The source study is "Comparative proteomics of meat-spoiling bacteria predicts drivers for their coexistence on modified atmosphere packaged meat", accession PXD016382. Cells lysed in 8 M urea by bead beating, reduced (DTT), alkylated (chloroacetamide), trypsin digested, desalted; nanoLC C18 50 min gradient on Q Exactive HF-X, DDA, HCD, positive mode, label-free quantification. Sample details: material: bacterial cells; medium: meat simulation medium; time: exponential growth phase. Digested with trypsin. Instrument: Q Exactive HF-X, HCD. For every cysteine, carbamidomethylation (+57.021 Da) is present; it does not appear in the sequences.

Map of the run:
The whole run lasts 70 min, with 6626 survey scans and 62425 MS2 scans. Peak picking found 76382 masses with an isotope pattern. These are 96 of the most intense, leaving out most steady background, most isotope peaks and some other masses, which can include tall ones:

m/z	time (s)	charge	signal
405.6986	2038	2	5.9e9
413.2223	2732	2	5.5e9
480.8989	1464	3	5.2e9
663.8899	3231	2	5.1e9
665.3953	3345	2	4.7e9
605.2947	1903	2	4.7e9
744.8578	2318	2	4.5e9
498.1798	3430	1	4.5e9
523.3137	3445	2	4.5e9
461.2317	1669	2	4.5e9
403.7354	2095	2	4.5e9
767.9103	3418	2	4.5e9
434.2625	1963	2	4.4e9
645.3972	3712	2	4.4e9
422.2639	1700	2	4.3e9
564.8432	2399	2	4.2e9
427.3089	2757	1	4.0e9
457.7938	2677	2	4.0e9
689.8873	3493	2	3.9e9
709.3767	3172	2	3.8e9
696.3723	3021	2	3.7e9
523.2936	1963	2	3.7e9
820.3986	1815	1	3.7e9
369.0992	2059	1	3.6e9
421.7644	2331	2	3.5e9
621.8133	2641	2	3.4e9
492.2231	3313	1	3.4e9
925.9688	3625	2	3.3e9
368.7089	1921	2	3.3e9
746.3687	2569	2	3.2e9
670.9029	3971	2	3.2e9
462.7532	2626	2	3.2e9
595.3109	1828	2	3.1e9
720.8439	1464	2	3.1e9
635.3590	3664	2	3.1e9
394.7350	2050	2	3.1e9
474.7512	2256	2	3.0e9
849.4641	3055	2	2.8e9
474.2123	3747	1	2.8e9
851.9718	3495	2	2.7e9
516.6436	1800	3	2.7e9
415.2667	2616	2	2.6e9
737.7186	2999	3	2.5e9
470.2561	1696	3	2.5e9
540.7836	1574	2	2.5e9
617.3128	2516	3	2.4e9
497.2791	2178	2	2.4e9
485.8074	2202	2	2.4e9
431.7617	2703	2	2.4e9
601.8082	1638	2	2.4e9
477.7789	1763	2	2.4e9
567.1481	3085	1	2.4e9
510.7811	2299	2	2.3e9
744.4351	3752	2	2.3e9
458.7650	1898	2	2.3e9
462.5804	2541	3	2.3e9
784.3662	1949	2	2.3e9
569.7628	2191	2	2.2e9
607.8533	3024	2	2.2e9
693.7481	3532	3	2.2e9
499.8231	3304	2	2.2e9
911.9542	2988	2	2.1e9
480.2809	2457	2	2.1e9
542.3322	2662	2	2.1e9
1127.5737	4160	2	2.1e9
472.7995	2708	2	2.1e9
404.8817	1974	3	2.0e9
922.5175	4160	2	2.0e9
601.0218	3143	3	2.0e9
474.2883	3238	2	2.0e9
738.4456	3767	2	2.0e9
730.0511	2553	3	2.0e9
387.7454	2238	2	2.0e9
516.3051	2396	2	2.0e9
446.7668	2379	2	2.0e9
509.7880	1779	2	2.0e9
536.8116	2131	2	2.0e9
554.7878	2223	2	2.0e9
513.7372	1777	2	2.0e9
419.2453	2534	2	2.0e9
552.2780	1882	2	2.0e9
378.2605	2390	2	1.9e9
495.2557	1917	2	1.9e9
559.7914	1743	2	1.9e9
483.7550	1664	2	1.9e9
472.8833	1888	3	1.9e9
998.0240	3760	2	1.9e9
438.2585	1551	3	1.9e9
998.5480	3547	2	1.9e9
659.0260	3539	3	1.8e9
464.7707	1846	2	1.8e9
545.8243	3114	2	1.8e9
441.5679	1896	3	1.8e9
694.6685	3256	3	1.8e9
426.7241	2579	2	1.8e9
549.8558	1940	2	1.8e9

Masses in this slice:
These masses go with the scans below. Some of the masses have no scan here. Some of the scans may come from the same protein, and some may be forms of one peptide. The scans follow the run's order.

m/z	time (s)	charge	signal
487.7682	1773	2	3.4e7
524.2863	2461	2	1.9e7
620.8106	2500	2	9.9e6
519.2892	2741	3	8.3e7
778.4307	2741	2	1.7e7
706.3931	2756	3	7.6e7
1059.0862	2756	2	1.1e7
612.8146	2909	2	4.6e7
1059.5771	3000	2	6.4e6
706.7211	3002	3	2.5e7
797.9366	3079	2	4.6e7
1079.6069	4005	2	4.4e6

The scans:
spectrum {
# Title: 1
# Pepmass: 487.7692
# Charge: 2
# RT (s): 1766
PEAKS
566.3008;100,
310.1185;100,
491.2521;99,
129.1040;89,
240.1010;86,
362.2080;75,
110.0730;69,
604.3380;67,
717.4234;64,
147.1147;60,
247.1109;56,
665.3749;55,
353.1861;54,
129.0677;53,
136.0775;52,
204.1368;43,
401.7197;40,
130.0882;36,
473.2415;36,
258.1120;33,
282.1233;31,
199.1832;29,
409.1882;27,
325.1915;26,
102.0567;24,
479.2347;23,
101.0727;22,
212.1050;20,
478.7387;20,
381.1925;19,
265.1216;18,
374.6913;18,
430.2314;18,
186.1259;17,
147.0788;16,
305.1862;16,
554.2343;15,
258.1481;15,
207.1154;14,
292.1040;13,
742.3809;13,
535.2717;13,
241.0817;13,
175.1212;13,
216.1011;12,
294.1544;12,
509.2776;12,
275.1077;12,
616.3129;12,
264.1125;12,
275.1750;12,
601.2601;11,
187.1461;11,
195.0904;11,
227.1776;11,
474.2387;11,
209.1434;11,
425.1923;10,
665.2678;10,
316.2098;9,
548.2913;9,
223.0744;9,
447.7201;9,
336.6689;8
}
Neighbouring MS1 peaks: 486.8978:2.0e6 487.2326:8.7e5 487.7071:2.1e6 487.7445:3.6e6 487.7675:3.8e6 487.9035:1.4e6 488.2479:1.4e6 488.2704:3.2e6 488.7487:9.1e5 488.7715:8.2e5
Best match: EQLIESQK - secure, 99%
Source protein: Tyrosine-protein kinase CpsD (RAK27_08225, A0AAW9K4L9)
Fragment annotation: imm(Q) 101.0727, a1 102.0567, y1-18 129.1040, y1-17 130.0882, y1 147.1147, b2-18 240.1010, b2-17 241.0817, b2 258.1120, y2-17 258.1481, y2 275.1750, b3-18 353.1861, y3 362.2080, y4-18 473.2415, y4 491.2521, y5 604.3380, y6 717.4234

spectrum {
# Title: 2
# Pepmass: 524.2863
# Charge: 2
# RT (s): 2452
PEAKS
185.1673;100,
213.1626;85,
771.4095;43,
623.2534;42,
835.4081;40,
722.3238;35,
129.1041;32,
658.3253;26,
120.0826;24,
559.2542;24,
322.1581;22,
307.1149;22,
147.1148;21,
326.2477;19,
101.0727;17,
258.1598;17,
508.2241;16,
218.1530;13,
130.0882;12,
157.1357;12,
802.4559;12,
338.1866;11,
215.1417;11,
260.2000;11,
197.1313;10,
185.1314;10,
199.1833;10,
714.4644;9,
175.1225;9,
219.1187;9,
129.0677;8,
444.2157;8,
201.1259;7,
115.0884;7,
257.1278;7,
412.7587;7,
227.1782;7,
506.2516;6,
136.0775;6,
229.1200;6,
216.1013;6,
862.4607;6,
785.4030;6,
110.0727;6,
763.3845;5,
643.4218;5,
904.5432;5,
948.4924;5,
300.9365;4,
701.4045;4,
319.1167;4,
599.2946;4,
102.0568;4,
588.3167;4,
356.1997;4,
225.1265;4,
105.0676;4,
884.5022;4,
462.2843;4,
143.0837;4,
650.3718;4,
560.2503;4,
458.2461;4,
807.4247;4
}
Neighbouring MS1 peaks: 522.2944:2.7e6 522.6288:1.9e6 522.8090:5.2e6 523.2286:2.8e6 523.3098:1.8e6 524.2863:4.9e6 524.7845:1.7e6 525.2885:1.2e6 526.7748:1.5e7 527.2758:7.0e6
Best match: VLLVDADM(+15.99)R - secure, 99%
Source protein: Tyrosine-protein kinase CpsD (RAK27_08225, A0AAW9K4L9)
Fragment annotation: y1 175.1225, a2 185.1673, internal-LL-28 199.1833, b2 213.1626, internal-LL 227.1782, y2-64 258.1598, y2 322.1581, b3 326.2477, y4 508.2241, y5-64 559.2542, y5 623.2534, y6-64 658.3253, y6 722.3238, y7-64 771.4095, y7 835.4081, y8 948.4924

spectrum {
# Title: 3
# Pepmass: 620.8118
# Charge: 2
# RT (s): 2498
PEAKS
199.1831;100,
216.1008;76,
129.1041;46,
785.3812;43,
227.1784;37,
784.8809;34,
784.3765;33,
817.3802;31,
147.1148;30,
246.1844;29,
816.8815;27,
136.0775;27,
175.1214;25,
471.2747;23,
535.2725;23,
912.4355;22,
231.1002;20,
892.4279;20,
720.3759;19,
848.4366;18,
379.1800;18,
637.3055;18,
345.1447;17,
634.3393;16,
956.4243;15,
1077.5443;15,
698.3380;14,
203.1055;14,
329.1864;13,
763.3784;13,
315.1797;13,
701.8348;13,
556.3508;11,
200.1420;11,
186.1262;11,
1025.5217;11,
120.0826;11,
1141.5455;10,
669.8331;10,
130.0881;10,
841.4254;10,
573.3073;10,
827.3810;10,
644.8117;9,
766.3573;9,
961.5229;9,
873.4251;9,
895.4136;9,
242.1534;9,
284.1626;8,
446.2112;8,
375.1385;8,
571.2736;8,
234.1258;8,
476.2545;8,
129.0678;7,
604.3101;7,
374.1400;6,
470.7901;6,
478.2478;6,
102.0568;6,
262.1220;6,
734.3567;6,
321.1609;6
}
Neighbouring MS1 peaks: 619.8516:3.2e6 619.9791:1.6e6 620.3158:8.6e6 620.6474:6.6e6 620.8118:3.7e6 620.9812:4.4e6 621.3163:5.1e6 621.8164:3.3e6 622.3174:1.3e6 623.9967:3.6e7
Best match: TNIQFSM(+15.99)IDR - secure, 99%
Source protein: Tyrosine-protein kinase CpsD (RAK27_08225, A0AAW9K4L9)
Fragment annotation: imm(F) 120.0826, y1 175.1214, b2 216.1008, b3 329.1864, internal-IQFS 476.2545, y5-64 573.3073, y5 637.3055, y6-64 720.3759, y6 784.3765, y7-64 848.4366, y7-17 895.4136, y7 912.4355, y8-64 961.5229, y8 1025.5217

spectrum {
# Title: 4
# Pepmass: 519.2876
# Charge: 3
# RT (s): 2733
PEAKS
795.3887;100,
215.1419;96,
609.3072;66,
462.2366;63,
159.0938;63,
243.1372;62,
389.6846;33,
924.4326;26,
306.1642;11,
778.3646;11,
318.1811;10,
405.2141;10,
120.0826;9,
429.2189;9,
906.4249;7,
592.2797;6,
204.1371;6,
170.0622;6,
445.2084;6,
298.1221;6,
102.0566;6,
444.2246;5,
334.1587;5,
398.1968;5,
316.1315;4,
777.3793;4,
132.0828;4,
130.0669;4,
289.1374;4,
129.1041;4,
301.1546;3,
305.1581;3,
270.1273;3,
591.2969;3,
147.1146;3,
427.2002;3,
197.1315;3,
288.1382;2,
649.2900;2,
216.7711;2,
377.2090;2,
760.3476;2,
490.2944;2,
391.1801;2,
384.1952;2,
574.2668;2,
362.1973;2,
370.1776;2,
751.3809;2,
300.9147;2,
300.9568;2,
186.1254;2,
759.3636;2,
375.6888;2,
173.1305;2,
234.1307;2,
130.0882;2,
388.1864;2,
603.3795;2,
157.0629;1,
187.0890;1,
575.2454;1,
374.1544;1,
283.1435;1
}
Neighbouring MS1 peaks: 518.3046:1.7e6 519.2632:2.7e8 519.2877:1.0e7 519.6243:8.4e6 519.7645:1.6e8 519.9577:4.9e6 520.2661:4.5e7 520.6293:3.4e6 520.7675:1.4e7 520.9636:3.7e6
Best match: LSNHEGLTTLLTEK - probable, 90%
Source protein: Tyrosine-protein kinase CpsD (RAK27_08225, A0AAW9K4L9)
Fragment annotation: imm(E) 102.0566, y1-18 129.1041, y1-17 130.0882, y1 147.1146, a2 173.1305, y3 377.2090, y4 490.2944, y5 603.3795, b7 751.3809
Probably mixed in: IEWFGSNGK/2 at m/z 519.26, with y2 204.1371, b2 243.1372, y3 318.1811, y4 405.2141, b3 429.2189, y5 462.2366, y6 609.3072, y7 795.3887, y8 924.4326

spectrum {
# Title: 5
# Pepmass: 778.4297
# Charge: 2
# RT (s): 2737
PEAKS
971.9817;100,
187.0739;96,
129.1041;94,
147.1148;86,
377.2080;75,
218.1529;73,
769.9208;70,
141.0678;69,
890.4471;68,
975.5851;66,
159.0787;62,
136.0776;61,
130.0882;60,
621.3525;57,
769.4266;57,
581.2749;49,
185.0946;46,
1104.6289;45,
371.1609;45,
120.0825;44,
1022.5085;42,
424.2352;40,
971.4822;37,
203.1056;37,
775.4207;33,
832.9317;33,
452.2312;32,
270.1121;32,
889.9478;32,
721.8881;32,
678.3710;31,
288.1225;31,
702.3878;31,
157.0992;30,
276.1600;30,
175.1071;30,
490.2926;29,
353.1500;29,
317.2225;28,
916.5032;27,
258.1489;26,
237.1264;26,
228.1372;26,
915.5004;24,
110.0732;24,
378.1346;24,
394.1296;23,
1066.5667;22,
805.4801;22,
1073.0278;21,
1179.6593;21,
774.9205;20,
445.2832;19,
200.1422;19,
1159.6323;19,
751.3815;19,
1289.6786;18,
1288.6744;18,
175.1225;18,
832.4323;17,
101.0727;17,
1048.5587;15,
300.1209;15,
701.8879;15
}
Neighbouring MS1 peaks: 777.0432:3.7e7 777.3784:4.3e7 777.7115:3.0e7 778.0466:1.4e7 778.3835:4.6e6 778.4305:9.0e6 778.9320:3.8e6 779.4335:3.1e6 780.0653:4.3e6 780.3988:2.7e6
Same neutral mass as scan 4, in a different charge state and at about the same time. Recurring here: that scan's b7, y1, y3 and y4.
Best match: LSNHEGLTTLLTEK - secure, 99%
Source protein: Tyrosine-protein kinase CpsD (RAK27_08225, A0AAW9K4L9)
Fragment annotation: imm(H) 110.0732, y1-18 129.1041, y1-17 130.0882, y1 147.1148, y2-18 258.1489, y2 276.1600, y3 377.2080, a4 424.2352, b4 452.2312, y4 490.2926, b5 581.2749, y11^2 621.3525, y12^2 678.3710, y13^2 721.8881, b7 751.3815, precursor-18^2 769.4266, precursor-17^2 769.9208, y7 805.4801, y9 975.5851, b10-18 1048.5587, b10 1066.5667, y10 1104.6289, b11 1179.6593
Probably mixed in: ADTTYDDFLEDKNVQEQVAK/3 at m/z 777.05, with b2 187.0739, y2 218.1529, b3 288.1225, y3 317.2225, y4 445.2832, y6 702.3878, y8 915.5004

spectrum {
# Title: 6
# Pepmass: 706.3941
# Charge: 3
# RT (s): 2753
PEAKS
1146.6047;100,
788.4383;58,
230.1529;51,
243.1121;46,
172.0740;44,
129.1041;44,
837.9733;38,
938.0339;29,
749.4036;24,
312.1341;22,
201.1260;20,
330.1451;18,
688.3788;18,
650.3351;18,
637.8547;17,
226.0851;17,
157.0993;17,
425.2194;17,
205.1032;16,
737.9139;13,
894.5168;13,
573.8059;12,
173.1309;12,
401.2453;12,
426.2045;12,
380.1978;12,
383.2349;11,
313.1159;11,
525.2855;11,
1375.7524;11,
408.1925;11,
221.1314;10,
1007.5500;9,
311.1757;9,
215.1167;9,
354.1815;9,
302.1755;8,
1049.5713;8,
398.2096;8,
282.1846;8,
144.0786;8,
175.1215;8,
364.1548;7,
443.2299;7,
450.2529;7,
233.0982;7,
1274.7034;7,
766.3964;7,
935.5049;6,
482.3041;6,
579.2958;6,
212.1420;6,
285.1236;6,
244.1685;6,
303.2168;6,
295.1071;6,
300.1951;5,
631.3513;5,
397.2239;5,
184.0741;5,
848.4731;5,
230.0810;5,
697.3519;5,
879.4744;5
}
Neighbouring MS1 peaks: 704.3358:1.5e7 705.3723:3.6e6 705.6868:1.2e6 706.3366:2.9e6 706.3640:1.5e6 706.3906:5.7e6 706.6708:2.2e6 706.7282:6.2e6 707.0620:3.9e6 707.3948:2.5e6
Best match: NGASLVTVTKPNSVVAEQFR - secure, 99%
Source protein: Tyrosine-protein kinase CpsD (RAK27_08225, A0AAW9K4L9)
Fragment annotation: a2 144.0786, b2 172.0740, internal-SL-28 173.1309, y1 175.1215, internal-SL 201.1260, internal-TK-18 212.1420, a3 215.1167, b3-17 226.0851, internal-TK 230.1529, b3 243.1121, internal-SLV-18 282.1846, internal-SLV 300.1951, internal-TVT 302.1755, b4-18 312.1341, b4-17 313.1159, b4 330.1451, internal-PNSV 398.2096, internal-SLVT 401.2453, b5-18 425.2194, b5-17 426.2045, b5 443.2299, y3 450.2529, y10^2 573.8059, y4 579.2958, y11^2 637.8547, y5 650.3351, y12^2 688.3788, y13^2 737.9139, y6 749.4036, y14^2 788.4383, y15^2 837.9733, y7 848.4731, y16^2 894.5168, y8 935.5049, y17^2 938.0339, y10 1146.6047, y11 1274.7034, y12 1375.7524

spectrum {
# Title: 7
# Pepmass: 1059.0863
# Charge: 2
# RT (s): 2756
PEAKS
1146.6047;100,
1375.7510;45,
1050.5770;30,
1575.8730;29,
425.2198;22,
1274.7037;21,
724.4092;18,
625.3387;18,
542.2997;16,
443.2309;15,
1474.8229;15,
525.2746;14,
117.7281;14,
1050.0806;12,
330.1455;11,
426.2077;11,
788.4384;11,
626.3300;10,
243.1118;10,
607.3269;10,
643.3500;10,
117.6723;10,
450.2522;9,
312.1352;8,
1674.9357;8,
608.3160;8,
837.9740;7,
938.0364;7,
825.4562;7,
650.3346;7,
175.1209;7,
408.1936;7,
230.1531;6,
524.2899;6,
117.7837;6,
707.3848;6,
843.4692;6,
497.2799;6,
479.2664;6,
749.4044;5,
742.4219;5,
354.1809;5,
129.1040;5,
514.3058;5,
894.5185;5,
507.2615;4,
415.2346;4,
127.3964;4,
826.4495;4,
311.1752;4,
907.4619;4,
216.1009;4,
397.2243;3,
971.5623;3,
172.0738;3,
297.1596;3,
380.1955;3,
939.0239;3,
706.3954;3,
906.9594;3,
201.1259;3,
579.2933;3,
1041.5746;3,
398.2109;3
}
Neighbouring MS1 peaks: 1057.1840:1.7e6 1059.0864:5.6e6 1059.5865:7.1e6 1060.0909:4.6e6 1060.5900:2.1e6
Same neutral mass as scan 6, at another charge and at about the same time. Shared peaks include scan 6's y6, y10, y11, y12, y14^2, y15^2, y16^2 and y17^2.
Best match: NGASLVTVTKPNSVVAEQFR - secure, 99%
Source protein: Tyrosine-protein kinase CpsD (RAK27_08225, A0AAW9K4L9)
Fragment annotation: b2 172.0738, y1 175.1209, internal-SL 201.1259, internal-GAS 216.1009, internal-TK 230.1531, b3 243.1118, b4-18 312.1352, b4 330.1455, internal-PNSV 398.2109, a5 415.2346, b5-18 425.2198, b5-17 426.2077, b5 443.2309, y3 450.2522, internal-PNSVV 497.2799, a6 514.3058, b6-18 524.2899, b6-17 525.2746, b6 542.2997, y4 579.2933, b7-18 625.3387, b7 643.3500, y5 650.3346, b8-18 724.4092, b8 742.4219, y6 749.4044, y14^2 788.4384, b9-18 825.4562, b9-17 826.4495, y15^2 837.9740, b9 843.4692, y16^2 894.5185, y17^2 938.0364, b10 971.5623, precursor-18^2 1050.0806, precursor-17^2 1050.5770, y10 1146.6047, y11 1274.7037, y12 1375.7510, y13 1474.8229, y14 1575.8730, y15 1674.9357

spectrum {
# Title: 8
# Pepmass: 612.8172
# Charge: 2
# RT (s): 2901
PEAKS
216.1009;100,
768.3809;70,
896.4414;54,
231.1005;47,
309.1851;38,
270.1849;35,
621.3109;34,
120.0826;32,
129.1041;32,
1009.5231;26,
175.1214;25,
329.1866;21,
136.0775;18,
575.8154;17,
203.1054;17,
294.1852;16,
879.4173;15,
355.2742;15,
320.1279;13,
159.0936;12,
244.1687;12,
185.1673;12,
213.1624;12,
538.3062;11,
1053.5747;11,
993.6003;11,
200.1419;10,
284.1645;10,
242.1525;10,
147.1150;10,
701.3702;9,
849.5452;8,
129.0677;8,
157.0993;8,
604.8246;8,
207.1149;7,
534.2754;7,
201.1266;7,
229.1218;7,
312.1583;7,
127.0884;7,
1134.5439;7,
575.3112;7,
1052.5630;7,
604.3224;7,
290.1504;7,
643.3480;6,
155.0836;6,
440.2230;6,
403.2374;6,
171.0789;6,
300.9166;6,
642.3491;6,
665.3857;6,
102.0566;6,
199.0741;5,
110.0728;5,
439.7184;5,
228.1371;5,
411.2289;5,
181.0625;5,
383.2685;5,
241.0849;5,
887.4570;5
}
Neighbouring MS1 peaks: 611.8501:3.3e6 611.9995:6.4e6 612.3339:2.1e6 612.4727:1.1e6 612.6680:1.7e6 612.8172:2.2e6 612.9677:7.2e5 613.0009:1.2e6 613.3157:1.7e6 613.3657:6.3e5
Relative to scan 3, this peptide measures about 15.99 Da lighter. The peaks in common include scan 3's b2, b3 and y1. Moved by the same mass: that scan's y5 to 621.3109, y6 to 768.3809, y7 to 896.4414, y8 to 1009.5231.
Best match: TNIQFSMIDR - secure, 99%
Source protein: Tyrosine-protein kinase CpsD (RAK27_08225, A0AAW9K4L9)
Fragment annotation: imm(F) 120.0826, y1 175.1214, b2-17 199.0741, internal-NI-28 200.1419, internal-ID-28 201.1266, b2 216.1009, internal-NI 228.1371, internal-ID 229.1218, internal-IQ 242.1525, y2 290.1504, b3-17 312.1583, b3 329.1866, y3 403.2374, y7-18^2 439.7184, b4-17 440.2230, y4 534.2754, b5 604.3224, y5 621.3109, y6 768.3809, y7-17 879.4173, y7 896.4414, y8 1009.5231

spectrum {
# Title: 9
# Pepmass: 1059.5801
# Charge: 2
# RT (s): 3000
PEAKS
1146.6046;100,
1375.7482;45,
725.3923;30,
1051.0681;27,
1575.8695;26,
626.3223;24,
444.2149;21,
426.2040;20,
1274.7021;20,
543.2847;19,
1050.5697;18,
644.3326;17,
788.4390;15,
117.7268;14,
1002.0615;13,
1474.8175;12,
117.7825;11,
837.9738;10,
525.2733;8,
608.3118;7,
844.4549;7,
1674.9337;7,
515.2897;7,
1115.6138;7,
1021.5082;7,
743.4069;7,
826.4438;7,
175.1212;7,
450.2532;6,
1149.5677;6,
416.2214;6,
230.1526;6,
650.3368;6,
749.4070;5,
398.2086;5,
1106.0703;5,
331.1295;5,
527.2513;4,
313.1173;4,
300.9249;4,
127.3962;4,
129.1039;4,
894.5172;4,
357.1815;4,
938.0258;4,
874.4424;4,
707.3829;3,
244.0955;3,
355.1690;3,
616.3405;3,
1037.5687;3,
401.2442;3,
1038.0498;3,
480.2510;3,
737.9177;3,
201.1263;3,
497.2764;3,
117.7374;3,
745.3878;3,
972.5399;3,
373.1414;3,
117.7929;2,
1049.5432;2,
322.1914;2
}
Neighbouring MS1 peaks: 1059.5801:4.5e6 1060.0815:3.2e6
Against scan 6, the neutral mass is about 0.99 Da heavier. Shared peaks include that scan's y10, y11, y12, y13^2, y14^2, y15^2, y16^2 and y17^2. Shifted by that mass: that scan's b3 to 244.0955, b4 to 331.1295, b5 to 444.2149.
Best match: N(+0.98)GASLVTVTKPNSVVAEQFR - secure, 99%
Source protein: Tyrosine-protein kinase CpsD (RAK27_08225, A0AAW9K4L9)
Fragment annotation: y1 175.1212, internal-SL 201.1263, internal-TK 230.1526, b3 244.0955, b4-18 313.1173, y2 322.1914, b4 331.1295, internal-PNSV 398.2086, internal-SLVT 401.2442, a5 416.2214, b5-18 426.2040, b5 444.2149, y3 450.2532, internal-PNSVV 497.2764, a6 515.2897, b6-18 525.2733, b6 543.2847, a7 616.3405, b7-18 626.3223, b7 644.3326, y5 650.3368, b8-18 725.3923, y13^2 737.9177, b8 743.4069, y6 749.4070, y14^2 788.4390, b9-18 826.4438, y15^2 837.9738, b9 844.4549, y16^2 894.5172, y17^2 938.0258, b10 972.5399, y19^2 1002.0615, y9 1049.5432, precursor-18^2 1050.5697, precursor-17^2 1051.0681, y10 1146.6046, y11 1274.7021, y12 1375.7482, y13 1474.8175, y14 1575.8695, y15 1674.9337

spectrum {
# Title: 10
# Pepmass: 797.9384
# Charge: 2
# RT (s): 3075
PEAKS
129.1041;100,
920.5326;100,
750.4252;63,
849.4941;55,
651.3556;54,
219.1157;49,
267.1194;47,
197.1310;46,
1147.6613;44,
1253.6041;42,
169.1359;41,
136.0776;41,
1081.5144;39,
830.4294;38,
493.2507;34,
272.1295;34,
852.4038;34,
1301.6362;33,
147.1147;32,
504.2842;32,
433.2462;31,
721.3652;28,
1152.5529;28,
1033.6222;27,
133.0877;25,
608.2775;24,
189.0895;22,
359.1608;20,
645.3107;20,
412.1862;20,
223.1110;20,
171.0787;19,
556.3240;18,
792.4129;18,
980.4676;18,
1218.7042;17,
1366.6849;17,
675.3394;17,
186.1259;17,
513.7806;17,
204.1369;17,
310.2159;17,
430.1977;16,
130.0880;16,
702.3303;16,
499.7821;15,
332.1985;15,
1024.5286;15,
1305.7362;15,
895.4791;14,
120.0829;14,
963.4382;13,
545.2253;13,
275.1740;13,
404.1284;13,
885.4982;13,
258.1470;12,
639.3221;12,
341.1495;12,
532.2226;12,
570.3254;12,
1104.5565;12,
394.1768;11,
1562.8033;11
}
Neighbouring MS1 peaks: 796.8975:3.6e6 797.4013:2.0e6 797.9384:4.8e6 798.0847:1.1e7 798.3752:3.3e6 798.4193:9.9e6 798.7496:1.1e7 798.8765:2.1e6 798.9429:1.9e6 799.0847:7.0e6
Best match: STTSANLAVVFATQGK - secure, 99%
Source protein: Tyrosine-protein kinase CpsD (RAK27_08225, A0AAW9K4L9)
Fragment annotation: imm(F) 120.0829, y1-18 129.1041, y1-17 130.0880, y1 147.1147, b2-18 171.0787, y2-18 186.1259, b2 189.0895, y2 204.1369, b3-18 272.1295, y3 332.1985, b4-18 359.1608, b5-18 430.1977, y4 433.2462, y5 504.2842, b6-17 545.2253, y6 651.3556, b7 675.3394, y7 750.4252, y8 849.4941, y9 920.5326, y10 1033.6222, y11 1147.6613, y12 1218.7042, y13 1305.7362

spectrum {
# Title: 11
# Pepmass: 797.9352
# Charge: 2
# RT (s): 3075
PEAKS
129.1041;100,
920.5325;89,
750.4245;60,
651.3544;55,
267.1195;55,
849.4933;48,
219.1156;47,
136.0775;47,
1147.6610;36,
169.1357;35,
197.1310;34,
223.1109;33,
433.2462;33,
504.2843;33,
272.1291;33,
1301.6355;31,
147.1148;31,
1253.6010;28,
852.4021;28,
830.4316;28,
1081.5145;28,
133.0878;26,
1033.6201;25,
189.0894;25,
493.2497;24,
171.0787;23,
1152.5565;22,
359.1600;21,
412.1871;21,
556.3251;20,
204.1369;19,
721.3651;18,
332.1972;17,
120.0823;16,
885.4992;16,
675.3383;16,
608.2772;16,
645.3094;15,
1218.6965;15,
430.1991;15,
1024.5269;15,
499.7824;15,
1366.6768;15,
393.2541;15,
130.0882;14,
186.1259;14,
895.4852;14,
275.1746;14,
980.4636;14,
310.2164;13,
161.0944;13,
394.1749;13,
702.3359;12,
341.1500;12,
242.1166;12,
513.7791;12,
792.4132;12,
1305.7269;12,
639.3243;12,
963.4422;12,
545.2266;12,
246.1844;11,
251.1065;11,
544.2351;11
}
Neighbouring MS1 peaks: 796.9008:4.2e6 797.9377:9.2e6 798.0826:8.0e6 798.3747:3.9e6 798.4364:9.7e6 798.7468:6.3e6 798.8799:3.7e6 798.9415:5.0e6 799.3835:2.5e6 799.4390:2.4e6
The same precursor as scan 10 and at about the same time. Recurring here: that scan's y6, y7, y8, y9, y10, y11, y12 and y13.
Best match: STTSANLAVVFATQGK - secure, 99%
Source protein: Tyrosine-protein kinase CpsD (RAK27_08225, A0AAW9K4L9)
Fragment annotation: imm(F) 120.0823, y1-18 129.1041, y1-17 130.0882, y1 147.1148, a2 161.0944, b2-18 171.0787, y2-18 186.1259, b2 189.0894, y2 204.1369, internal-FA 219.1156, b3-18 272.1291, y3 332.1972, b4-18 359.1600, b5-18 430.1991, y4 433.2462, y5 504.2843, b6-17 545.2266, y6 651.3544, b7 675.3383, y7 750.4245, y8 849.4933, y9 920.5325, y10 1033.6201, y11 1147.6610, y12 1218.6965, y13 1305.7269

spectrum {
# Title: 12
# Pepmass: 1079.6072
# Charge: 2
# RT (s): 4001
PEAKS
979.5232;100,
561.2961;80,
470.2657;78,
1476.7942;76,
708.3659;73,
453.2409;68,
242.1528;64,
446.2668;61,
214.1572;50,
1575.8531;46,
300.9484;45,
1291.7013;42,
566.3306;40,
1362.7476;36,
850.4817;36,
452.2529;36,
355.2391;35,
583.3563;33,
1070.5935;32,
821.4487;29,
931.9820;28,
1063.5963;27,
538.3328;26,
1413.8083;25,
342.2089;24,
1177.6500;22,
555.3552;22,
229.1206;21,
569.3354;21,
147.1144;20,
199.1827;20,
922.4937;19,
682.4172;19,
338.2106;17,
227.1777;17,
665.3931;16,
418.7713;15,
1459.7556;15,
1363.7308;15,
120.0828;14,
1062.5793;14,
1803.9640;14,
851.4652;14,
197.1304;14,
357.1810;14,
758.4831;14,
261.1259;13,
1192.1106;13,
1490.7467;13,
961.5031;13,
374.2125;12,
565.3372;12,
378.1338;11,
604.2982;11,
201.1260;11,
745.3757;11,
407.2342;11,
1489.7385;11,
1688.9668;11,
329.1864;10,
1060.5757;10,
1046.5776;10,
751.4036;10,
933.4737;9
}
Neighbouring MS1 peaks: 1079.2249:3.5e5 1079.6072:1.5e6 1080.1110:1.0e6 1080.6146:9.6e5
Best match: QLLDIVNANVVGTIFN(+0.98)GLEK - secure, 99%
Source protein: Tyrosine-protein kinase CpsD (RAK27_08225, A0AAW9K4L9)
Fragment annotation: imm(F) 120.0828, y1 147.1144, internal-LL-28 199.1827, internal-LD-28 201.1260, a2 214.1572, internal-LL 227.1777, internal-LD 229.1206, b2 242.1528, b3-17 338.2106, internal-LLD 342.2089, b3 355.2391, y4 446.2668, b4-18 452.2529, b4-17 453.2409, b4 470.2657, a5 555.3552, y5 561.2961, b5-18 565.3372, b5-17 566.3306, b5 583.3563, b6-17 665.3931, b6 682.4172, y6 708.3659, y7 821.4487, b8-17 850.4817, y8 922.4937, y9-18 961.5031, y9 979.5232, y10-18 1060.5757, b10-17 1063.5963, precursor-18^2 1070.5935, y11 1177.6500, y12 1291.7013, y13 1362.7476, y14-17 1459.7556, y14 1476.7942, y15 1575.8531, y16 1688.9668, y17 1803.9640

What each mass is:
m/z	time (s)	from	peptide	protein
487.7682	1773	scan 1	EQLIESQK	Tyrosine-protein kinase CpsD (A0AAW9K4L9)
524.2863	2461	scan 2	VLLVDADM(+15.99)R	Tyrosine-protein kinase CpsD (A0AAW9K4L9)
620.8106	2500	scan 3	TNIQFSM(+15.99)IDR	Tyrosine-protein kinase CpsD (A0AAW9K4L9)
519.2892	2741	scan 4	LSNHEGLTTLLTEK	Tyrosine-protein kinase CpsD (A0AAW9K4L9)
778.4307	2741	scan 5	LSNHEGLTTLLTEK	Tyrosine-protein kinase CpsD (A0AAW9K4L9)
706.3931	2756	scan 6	NGASLVTVTKPNSVVAEQFR	Tyrosine-protein kinase CpsD (A0AAW9K4L9)
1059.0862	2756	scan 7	NGASLVTVTKPNSVVAEQFR	Tyrosine-protein kinase CpsD (A0AAW9K4L9)
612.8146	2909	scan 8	TNIQFSMIDR	Tyrosine-protein kinase CpsD (A0AAW9K4L9)
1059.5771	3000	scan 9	N(+0.98)GASLVTVTKPNSVVAEQFR	Tyrosine-protein kinase CpsD (A0AAW9K4L9)
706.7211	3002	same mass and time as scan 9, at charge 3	N(+0.98)GASLVTVTKPNSVVAEQFR	Tyrosine-protein kinase CpsD (A0AAW9K4L9)
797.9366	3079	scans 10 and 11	STTSANLAVVFATQGK	Tyrosine-protein kinase CpsD (A0AAW9K4L9)
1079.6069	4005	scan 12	QLLDIVNANVVGTIFN(+0.98)GLEK	Tyrosine-protein kinase CpsD (A0AAW9K4L9)

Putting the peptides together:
- Scans 1, 2, 3, 4, 5, 6, 7, 8, 9, 10, 11 and 12: 7 peptides of Tyrosine-protein kinase CpsD (RAK27_08225, A0AAW9K4L9). These scans cover residues 9-36, 40-49, 66-81, 83-91, 101-114 and 207-226 of its 241 residues.